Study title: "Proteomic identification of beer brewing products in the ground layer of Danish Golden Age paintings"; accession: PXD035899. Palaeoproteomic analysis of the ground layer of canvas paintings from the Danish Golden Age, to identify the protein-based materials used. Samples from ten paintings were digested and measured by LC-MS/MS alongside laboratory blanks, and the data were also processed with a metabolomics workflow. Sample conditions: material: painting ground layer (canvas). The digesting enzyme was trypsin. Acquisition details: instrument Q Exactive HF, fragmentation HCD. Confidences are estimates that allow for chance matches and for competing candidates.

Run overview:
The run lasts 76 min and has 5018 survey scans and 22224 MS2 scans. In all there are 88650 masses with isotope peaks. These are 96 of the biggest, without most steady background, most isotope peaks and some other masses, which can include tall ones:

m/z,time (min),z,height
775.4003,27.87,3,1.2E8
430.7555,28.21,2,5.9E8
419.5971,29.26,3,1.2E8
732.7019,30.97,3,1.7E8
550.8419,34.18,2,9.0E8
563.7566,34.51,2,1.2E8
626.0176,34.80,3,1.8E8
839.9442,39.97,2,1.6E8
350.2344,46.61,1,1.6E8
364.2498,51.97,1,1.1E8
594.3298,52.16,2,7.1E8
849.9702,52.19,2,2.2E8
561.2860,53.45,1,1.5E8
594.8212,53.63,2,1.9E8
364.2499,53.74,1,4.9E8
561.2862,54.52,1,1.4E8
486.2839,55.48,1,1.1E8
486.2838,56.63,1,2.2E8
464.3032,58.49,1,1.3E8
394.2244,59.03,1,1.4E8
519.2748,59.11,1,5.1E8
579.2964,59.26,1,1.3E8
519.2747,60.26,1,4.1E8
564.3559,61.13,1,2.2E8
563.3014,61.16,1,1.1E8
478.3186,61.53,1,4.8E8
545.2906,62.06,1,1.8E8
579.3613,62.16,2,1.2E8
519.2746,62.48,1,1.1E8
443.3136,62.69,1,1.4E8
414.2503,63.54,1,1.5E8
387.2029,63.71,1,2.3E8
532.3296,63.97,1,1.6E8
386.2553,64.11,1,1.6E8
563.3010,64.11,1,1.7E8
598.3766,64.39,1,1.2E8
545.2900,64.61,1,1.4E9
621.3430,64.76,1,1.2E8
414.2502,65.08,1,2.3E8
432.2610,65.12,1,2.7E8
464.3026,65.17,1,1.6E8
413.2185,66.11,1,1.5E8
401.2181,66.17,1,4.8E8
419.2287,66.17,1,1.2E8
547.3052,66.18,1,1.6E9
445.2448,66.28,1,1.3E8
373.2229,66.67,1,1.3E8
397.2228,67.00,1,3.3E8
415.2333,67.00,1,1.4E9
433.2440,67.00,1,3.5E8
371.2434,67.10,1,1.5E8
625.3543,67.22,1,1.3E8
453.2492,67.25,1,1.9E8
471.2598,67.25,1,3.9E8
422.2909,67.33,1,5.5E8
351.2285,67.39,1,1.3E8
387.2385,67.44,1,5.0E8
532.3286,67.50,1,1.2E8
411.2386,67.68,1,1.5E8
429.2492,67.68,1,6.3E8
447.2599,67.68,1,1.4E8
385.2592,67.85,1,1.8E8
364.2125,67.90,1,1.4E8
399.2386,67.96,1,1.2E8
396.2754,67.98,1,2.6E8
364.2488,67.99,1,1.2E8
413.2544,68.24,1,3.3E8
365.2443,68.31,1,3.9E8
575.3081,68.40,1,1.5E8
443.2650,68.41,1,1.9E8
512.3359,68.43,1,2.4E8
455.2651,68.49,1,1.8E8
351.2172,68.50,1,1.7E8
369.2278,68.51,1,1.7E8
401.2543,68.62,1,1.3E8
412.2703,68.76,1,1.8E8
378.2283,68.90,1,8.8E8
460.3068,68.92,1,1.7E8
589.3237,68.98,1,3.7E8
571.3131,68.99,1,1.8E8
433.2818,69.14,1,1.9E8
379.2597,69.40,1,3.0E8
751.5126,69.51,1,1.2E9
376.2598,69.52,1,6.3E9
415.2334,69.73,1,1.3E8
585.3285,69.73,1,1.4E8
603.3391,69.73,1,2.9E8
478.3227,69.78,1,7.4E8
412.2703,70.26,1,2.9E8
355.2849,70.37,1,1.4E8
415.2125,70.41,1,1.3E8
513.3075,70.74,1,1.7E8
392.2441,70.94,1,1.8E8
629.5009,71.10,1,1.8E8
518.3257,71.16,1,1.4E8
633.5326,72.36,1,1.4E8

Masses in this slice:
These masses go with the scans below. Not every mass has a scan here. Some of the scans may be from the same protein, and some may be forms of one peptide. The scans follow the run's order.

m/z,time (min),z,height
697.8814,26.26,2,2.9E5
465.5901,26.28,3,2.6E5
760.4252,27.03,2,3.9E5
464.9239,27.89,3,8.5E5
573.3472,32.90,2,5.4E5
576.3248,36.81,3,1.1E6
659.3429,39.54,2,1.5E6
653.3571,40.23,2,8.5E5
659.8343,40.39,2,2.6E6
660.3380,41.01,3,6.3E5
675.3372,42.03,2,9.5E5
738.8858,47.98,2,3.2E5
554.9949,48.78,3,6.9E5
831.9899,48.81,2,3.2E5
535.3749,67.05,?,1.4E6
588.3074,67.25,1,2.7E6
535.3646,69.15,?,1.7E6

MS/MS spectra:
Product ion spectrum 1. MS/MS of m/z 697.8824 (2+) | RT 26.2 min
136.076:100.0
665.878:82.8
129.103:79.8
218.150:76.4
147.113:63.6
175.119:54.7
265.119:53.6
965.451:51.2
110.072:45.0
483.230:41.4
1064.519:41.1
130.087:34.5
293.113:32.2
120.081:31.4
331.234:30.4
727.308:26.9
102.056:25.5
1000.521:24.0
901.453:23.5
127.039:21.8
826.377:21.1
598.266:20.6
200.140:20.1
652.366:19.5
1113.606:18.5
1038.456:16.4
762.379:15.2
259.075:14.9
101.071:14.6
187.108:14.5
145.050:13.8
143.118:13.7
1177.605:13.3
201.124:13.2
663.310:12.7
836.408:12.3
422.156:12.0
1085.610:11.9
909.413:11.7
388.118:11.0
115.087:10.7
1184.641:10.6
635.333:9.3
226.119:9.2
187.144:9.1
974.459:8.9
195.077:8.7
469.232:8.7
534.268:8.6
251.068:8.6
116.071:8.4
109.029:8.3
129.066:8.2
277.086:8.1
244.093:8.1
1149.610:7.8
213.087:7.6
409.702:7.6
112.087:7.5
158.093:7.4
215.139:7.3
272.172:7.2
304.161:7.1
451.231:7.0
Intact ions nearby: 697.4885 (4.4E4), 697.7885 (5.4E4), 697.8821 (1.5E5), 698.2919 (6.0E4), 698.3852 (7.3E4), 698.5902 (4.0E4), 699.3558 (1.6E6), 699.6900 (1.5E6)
First choice: M(+15.99)RIFASNEVIAK
Estimated probability: 99%
From: Large ribosomal subunit protein eL20A (RPL20A, P0CX23, Saccharomyces cerevisiae)
Ion assignments: 102.056 Imm-E, 112.087 Imm-R-NH3, 120.081 Imm-F, 129.103 y1-H2O, 130.087 y1-NH3, 147.113 y1, 200.140 y2-H2O, 201.124 y2-NH3, 218.150 y2, 331.234 y3, 409.702 b7-H2O++, 483.230 b8++, 635.333 b5, 665.878 precursor-CH4SO++, 836.408 b7, 901.453 b8-CH4SO, 965.451 b8, 1000.521 b9-CH4SO, 1064.519 b9, 1113.606 b10-CH4SO, 1149.610 a10, 1177.605 b10, 1184.641 b11-CH4SO

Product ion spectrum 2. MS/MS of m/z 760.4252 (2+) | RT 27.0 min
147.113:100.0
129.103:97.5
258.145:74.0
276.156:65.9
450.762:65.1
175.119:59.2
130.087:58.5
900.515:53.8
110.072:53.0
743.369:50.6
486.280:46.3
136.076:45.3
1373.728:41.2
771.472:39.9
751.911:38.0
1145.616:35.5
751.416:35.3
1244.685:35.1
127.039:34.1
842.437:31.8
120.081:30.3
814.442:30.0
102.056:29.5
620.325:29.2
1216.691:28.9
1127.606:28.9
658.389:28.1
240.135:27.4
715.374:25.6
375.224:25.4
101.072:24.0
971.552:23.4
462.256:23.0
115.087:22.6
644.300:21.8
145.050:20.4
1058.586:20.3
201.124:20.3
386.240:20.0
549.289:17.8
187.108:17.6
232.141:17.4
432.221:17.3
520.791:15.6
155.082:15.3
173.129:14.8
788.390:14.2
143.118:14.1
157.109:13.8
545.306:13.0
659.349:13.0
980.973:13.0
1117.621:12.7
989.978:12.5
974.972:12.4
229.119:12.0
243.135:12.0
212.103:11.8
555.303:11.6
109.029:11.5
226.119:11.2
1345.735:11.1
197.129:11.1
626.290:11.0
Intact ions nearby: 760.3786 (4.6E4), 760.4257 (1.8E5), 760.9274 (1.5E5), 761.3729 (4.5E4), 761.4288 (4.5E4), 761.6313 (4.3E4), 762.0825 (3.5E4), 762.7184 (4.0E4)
First choice: no reliable match

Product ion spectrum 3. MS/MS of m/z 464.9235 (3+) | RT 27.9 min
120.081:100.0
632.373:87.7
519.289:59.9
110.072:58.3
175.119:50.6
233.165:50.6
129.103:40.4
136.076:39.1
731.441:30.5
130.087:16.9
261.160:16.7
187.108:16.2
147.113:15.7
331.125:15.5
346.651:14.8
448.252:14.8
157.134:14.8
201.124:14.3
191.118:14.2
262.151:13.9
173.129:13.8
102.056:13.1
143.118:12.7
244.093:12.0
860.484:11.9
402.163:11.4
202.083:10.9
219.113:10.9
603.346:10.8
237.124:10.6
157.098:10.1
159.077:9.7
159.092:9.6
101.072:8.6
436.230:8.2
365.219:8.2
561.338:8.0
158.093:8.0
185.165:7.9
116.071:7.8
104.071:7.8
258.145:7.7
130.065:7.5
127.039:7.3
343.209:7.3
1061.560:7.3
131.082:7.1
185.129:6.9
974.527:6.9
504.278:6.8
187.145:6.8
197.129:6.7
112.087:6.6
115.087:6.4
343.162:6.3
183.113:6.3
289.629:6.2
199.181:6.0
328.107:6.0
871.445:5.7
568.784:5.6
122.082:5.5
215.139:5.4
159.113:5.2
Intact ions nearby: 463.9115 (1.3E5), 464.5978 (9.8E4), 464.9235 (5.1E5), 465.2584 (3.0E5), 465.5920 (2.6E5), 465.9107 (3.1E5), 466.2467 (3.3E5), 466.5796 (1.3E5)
First choice: IFASNEVIAK(+58.01)SR
Estimated probability: 75%
From: Large ribosomal subunit protein eL20A (RPL20A, P0CX23, Saccharomyces cerevisiae), if the peptide is right
Ion assignments: 102.056 Imm-E, 112.087 Imm-R-NH3, 120.081 Imm-F, 131.082 internal AS-CO, 157.134 internal IA-CO, 158.093 y1-NH3, 159.077 internal AS, 175.119 y1, 185.129 internal IA, 191.118 internal FA-CO, 202.083 internal SN, 219.113 internal FA, 233.165 a2, 244.093 internal NE, 258.145 internal AK(+58.01), 261.160 b2, 262.151 y2, 331.125 internal SNE, 343.162 internal NEV, 402.163 internal ASNE, 448.252 y3, 519.289 y4, 632.373 y5, 731.441 y6, 860.484 y7, 974.527 y8, 1061.560 y9

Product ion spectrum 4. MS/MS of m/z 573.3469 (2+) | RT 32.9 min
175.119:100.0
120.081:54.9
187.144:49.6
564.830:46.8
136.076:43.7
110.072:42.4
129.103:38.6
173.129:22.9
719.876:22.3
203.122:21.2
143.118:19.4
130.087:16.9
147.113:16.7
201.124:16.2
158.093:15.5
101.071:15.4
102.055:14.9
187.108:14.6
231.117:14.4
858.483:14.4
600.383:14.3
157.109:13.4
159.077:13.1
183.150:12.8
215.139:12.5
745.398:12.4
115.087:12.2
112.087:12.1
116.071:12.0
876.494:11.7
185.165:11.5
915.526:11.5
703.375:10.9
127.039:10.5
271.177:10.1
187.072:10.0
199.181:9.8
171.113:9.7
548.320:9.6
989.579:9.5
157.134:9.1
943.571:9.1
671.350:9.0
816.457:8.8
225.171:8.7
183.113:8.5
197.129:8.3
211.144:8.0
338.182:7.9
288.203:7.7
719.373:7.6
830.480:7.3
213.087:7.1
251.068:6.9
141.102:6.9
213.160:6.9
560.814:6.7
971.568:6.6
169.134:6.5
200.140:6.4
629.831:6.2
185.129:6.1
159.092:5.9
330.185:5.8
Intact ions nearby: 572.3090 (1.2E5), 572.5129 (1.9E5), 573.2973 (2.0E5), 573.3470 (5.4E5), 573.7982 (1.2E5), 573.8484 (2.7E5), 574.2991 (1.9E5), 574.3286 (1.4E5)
First choice: RIFEGAALLR
Estimated probability: 99%
From: 30S ribosomal protein S4, chloroplastic (CFC21_011030, A0A9R1KS31, Triticum aestivum)
Ion assignments: 102.055 Imm-E, 112.087 Imm-R-NH3, 120.081 Imm-F, 157.109 y1-H2O, 158.093 y1-NH3, 175.119 y1, 271.177 y2-NH3, 288.203 y2, 564.830 precursor-NH3++, 600.383 y6, 745.398 b7, 858.483 b8, 876.494 y8, 943.571 a9, 971.568 b9, 989.579 y9

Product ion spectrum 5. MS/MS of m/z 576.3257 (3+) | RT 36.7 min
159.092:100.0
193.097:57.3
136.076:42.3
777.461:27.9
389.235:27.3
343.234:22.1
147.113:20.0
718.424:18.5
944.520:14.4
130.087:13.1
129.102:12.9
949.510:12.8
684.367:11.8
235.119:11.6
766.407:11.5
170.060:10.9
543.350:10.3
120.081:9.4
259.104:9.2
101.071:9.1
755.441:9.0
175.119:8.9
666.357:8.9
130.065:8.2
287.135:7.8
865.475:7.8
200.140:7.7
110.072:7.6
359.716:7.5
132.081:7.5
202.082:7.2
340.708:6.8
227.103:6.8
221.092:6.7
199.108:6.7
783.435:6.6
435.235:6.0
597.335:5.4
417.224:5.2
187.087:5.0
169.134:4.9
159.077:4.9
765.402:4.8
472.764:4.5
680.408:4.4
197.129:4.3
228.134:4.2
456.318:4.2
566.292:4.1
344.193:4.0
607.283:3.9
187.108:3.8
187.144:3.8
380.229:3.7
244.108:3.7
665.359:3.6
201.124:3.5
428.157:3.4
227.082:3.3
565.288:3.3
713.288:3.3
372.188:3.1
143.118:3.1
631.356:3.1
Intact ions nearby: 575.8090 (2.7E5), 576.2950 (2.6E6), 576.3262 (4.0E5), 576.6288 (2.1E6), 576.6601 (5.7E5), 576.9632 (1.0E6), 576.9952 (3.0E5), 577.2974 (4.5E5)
First choice: RLPTESVPEPK(+58.01)LFR
Estimated probability: 35%
From: Large ribosomal subunit protein eL20A (RPL20A, P0CX23, Saccharomyces cerevisiae), if the peptide is right
Ion assignments: 120.081 Imm-F, 175.119 y1, 359.716 y5++, 472.764 y7++, 597.335 b5, 666.357 b6-H2O, 684.367 b6, 718.424 y5, 755.441 a7, 766.407 b7-NH3, 783.435 b7, 944.520 y7

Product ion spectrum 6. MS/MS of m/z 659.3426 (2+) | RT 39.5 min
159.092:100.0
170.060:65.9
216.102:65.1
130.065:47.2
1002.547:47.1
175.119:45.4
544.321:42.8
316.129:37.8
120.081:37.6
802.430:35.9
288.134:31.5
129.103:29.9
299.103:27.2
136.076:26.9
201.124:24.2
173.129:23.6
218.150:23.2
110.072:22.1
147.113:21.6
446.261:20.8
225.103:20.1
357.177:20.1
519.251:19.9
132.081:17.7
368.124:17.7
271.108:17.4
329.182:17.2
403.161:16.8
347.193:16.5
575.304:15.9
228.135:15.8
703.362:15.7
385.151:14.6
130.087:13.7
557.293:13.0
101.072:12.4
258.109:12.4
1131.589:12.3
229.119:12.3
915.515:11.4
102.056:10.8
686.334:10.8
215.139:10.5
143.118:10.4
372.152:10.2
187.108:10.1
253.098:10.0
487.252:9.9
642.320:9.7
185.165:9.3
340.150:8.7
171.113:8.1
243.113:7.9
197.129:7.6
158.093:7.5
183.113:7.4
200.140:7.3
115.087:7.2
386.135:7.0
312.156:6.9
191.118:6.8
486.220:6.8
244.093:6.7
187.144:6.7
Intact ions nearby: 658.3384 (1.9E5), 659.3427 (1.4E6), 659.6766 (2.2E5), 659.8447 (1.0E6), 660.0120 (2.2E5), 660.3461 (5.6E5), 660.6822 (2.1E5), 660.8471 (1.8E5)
First choice: WESIVQEVQ(+0.98)AK
Estimated probability: 99%
From: Lysophospholipase 2 (PLB2, Q03674, Saccharomyces cerevisiae)
Ion assignments: 101.072 Imm-Q, 102.056 Imm-E, 129.103 y1-H2O, 130.087 y1-NH3, 147.113 y1, 159.092 Imm-W, 200.140 y2-H2O, 201.124 y2-NH3, 218.150 y2, 288.134 a2, 316.129 b2, 329.182 y3-H2O, 347.193 y3, 357.177 internal VQE, 385.151 b3-H2O, 403.161 b3, 446.261 y4, 486.220 internal QEVQ(+0.98), 557.293 y5-H2O, 575.304 y5, 686.334 y6-NH3, 703.362 y6, 802.430 y7, 915.515 y8, 1002.547 y9, 1131.589 y10

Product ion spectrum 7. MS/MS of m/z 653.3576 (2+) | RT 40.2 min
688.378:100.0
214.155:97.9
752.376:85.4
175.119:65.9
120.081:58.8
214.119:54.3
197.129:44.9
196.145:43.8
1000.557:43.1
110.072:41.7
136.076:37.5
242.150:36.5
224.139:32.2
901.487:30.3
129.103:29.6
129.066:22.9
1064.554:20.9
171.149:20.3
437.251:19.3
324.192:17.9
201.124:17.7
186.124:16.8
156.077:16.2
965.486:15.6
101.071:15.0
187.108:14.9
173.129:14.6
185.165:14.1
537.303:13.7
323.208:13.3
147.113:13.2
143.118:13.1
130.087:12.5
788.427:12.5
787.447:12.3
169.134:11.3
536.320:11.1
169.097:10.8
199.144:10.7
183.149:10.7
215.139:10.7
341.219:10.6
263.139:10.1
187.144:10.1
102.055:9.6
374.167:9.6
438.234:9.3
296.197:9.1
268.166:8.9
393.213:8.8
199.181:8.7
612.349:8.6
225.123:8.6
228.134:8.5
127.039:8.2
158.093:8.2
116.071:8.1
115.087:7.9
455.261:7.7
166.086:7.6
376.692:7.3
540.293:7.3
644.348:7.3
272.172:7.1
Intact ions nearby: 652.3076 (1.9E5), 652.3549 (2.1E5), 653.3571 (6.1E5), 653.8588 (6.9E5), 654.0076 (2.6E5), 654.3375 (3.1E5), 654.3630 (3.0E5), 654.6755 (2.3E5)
First choice: QIVNVPSFM(+15.99)VR
Estimated probability: 99%
From: 30S ribosomal protein S4, chloroplastic (CFC21_011030, A0A9R1KS31, Triticum aestivum)
Ion assignments: 101.071 a1, 120.081 Imm-F, 158.093 y1-NH3, 169.134 internal VP-CO, 175.119 y1, 186.124 internal VN-CO, 197.129 internal VP, 214.119 internal VN, 214.155 a2, 224.139 b2-H2O, 225.123 b2-NH3, 242.150 b2, 323.208 b3-H2O, 324.192 b3-NH3, 341.219 b3, 376.692 y6++, 437.251 b4-H2O, 438.234 b4-NH3, 455.261 b4, 536.320 b5-H2O, 537.303 b5-NH3, 644.348 precursor-H2O++, 688.378 y6-CH4SO, 752.376 y6, 787.447 y7-CH4SO, 901.487 y8-CH4SO, 965.486 y8, 1000.557 y9-CH4SO, 1064.554 y9

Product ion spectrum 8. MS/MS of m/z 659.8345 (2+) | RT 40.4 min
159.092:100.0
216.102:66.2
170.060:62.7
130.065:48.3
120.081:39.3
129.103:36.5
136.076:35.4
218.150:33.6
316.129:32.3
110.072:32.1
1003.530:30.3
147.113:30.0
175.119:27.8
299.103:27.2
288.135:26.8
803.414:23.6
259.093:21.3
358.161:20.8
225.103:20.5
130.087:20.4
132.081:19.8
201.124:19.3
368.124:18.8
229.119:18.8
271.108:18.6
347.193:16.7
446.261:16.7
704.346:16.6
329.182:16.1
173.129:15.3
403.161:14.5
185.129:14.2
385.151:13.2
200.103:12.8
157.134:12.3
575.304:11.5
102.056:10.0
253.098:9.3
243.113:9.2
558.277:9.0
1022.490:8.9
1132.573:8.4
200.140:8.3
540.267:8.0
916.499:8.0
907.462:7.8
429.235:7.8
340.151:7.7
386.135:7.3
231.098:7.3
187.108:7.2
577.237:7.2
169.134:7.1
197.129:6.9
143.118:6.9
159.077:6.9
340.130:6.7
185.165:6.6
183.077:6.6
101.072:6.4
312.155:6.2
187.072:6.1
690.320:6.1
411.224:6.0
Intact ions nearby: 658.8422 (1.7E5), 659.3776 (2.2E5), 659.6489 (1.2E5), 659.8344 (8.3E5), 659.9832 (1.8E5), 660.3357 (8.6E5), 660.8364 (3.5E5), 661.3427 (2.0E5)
Against scan 6, the neutral mass is about 0.98 Da heavier. Recurring here: that scan's b2, b3, y1, y2, y3, y4 and y5. Moved by the same mass: scan 6's y6 to 704.346, y7 to 803.414, y8 to 916.499, y9 to 1003.530, y10 to 1132.573.
First choice: WESIVQ(+0.98)EVQ(+0.98)AK
Estimated probability: 99%
From: Lysophospholipase 2 (PLB2, Q03674, Saccharomyces cerevisiae)
Ion assignments: 102.056 Imm-E, 129.103 y1-H2O, 130.087 y1-NH3, 147.113 y1, 159.092 Imm-W, 200.140 y2-H2O, 201.124 y2-NH3, 218.150 y2, 288.135 a2, 316.129 b2, 329.182 y3-H2O, 340.151 internal VQ(+0.98)E-H2O, 347.193 y3, 358.161 internal VQ(+0.98)E, 385.151 b3-H2O, 403.161 b3, 429.235 y4-NH3, 446.261 y4, 558.277 y5-NH3, 575.304 y5, 704.346 y6, 803.414 y7, 916.499 y8, 1003.530 y9, 1132.573 y10

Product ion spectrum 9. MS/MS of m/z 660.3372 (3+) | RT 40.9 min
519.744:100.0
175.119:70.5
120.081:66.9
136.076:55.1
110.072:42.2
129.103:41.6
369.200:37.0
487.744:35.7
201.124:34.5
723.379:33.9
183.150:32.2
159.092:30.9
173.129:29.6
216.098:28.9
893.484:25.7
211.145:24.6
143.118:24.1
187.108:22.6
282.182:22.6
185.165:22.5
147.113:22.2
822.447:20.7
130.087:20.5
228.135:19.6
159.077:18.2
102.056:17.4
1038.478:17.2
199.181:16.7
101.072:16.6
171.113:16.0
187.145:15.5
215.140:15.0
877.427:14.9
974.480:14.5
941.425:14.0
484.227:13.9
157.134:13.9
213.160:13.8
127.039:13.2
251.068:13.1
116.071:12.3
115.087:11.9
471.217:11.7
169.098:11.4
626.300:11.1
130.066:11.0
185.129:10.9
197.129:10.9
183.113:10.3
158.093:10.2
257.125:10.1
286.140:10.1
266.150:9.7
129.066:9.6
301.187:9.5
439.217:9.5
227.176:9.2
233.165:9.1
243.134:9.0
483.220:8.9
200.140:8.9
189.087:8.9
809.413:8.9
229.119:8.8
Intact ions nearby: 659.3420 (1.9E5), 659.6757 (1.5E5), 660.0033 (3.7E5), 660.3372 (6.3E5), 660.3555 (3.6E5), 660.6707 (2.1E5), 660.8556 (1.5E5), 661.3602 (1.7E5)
First choice: no reliable match

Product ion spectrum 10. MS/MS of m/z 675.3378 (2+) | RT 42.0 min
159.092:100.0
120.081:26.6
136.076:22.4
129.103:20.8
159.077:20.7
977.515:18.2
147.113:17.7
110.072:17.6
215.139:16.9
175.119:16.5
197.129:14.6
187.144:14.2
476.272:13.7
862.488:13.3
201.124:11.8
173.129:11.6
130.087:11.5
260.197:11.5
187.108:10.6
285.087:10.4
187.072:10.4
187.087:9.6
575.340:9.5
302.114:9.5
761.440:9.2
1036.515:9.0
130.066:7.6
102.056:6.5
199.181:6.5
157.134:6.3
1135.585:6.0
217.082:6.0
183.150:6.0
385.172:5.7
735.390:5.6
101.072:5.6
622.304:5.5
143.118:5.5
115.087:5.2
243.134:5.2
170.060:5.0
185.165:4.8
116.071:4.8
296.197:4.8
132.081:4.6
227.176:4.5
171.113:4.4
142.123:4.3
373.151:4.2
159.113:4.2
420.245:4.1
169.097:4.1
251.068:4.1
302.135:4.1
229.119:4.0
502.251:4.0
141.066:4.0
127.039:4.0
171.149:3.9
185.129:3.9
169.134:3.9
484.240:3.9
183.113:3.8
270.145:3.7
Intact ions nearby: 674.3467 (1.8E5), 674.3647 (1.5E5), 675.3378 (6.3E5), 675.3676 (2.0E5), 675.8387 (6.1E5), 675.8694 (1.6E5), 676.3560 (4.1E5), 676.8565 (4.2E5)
First choice: DAWDTSVVSEIK
Estimated probability: 99%
From: Starch synthase, chloroplastic/amyloplastic (GbssI, Q9FUU6, Triticum aestivum)
Ion assignments: 102.056 Imm-E, 129.103 y1-H2O, 130.087 y1-NH3, 147.113 y1, 159.077 a2, 159.092 Imm-W, 187.072 b2, 260.197 y2, 373.151 b3, 476.272 y4, 575.340 y5, 761.440 y7, 862.488 y8, 977.515 y9
Likely interfering peptide: ITVSDVLSDATTK, 2+, precursor 675.36. Ions: 215.139 b2, 420.245 y4, 622.304 y6, 735.390 y7, 1036.515 y10, 1135.585 y11

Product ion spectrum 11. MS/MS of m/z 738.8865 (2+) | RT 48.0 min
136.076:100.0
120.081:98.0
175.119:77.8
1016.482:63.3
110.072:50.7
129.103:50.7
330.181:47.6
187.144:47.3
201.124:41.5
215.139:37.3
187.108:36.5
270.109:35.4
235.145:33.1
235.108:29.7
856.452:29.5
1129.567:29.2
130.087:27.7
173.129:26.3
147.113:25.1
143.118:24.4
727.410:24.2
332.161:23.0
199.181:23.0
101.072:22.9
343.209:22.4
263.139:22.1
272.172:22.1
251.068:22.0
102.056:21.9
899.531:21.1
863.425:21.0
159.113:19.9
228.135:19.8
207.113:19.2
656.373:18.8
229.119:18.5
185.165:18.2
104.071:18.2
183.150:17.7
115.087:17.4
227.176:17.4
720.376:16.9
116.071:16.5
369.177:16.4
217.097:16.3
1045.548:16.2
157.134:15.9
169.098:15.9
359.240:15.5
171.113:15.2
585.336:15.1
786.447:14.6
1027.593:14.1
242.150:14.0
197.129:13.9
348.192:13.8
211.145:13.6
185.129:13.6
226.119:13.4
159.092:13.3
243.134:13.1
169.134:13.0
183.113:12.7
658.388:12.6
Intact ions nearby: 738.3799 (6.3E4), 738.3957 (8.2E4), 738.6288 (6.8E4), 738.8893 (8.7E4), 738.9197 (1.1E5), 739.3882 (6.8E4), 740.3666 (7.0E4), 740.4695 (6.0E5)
First choice: FSLLC(+57.02)Q(+0.98)AALEAPR
Estimated probability: 99%
From: Starch synthase, chloroplastic/amyloplastic (GbssI, Q9FUU6, Triticum aestivum)
Ion assignments: 102.056 Imm-E, 120.081 Imm-F, 175.119 y1, 207.113 a2, 217.097 b2-H2O, 235.108 b2, 272.172 y2, 330.181 b3-H2O, 343.209 y3, 348.192 b3, 585.336 y5, 656.373 y6, 727.410 y7, 856.452 y8, 1016.482 y9, 1129.567 y10

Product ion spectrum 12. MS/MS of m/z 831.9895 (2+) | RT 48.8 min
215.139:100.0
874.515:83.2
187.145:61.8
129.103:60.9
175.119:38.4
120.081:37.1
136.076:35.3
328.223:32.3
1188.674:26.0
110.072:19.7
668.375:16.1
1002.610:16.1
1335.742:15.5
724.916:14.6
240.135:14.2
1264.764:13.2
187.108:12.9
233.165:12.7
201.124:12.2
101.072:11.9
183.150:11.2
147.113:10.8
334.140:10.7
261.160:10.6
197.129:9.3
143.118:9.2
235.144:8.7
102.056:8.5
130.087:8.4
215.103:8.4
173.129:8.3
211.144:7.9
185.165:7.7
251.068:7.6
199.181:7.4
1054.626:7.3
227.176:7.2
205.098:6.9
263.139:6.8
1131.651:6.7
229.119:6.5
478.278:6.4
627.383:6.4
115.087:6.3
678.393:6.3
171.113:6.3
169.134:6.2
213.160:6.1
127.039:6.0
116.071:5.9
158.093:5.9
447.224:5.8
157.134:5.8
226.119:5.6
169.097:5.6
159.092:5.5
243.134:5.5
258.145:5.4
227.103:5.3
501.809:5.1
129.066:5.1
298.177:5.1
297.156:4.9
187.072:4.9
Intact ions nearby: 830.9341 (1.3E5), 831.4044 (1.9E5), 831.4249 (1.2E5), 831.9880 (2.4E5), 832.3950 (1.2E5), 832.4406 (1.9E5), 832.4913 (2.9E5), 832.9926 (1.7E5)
First choice: TLLFGEKPVTVFGVR
Estimated probability: 99%
From: Glyceraldehyde-3-phosphate dehydrogenase 1, cytosolic (GAPC, P26517, Hordeum vulgare)
Ion assignments: 102.056 Imm-E, 120.081 Imm-F, 158.093 y1-NH3, 173.129 internal VT-CO, 175.119 y1, 187.072 internal GE, 187.145 a2, 197.129 b2-H2O, 199.181 internal LL-CO, 201.124 internal VT, 205.098 internal FG, 215.139 b2, 227.176 internal LL, 233.165 internal LF-CO, 240.135 internal EK-H2O, 258.145 internal EK, 261.160 internal LF, 298.177 internal PVT, 328.223 b3, 334.140 internal FGE, 447.224 internal LFGE, 478.278 y4, 501.809 y9++, 668.375 y12++, 678.393 y6, 724.916 y13++, 874.515 y8, 1002.610 y9, 1131.651 y10, 1188.674 y11, 1335.742 y12

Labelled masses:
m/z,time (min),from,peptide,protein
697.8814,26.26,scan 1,M(+15.99)RIFASNEVIAK,RPL20A
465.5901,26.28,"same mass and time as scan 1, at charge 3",M(+15.99)RIFASNEVIAK,RPL20A
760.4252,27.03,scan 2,not assigned,-
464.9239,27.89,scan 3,IFASNEVIAK(+58.01)SR (uncertain),"RPL20A, if the peptide is right"
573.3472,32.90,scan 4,RIFEGAALLR,"30S ribosomal protein S4, chloroplastic (A0A9R1KS31)"
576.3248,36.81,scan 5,RLPTESVPEPK(+58.01)LFR (only a guess),"RPL20A, if the peptide is right"
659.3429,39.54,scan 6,WESIVQEVQ(+0.98)AK,PLB2
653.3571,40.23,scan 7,QIVNVPSFM(+15.99)VR,"30S ribosomal protein S4, chloroplastic (A0A9R1KS31)"
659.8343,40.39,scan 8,WESIVQ(+0.98)EVQ(+0.98)AK,PLB2
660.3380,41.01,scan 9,not assigned,-
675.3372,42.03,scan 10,DAWDTSVVSEIK,GbssI
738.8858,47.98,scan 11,FSLLC(+57.02)Q(+0.98)AALEAPR,GbssI
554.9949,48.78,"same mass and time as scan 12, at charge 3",TLLFGEKPVTVFGVR,GAPC
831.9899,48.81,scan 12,TLLFGEKPVTVFGVR,GAPC
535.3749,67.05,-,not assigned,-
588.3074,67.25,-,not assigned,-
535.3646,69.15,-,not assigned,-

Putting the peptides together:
- Scans 4 and 7: 2 peptides of 30S ribosomal protein S4, chloroplastic (CFC21_011030, A0A9R1KS31, Triticum aestivum). These scans cover residues 71-80 and 141-151 of its 195 residues.
- Scans 10 and 11: 2 peptides of Starch synthase, chloroplastic/amyloplastic (GbssI, Q9FUU6, Triticum aestivum). These scans cover residues 126-137 and 193-205 of its 605 residues.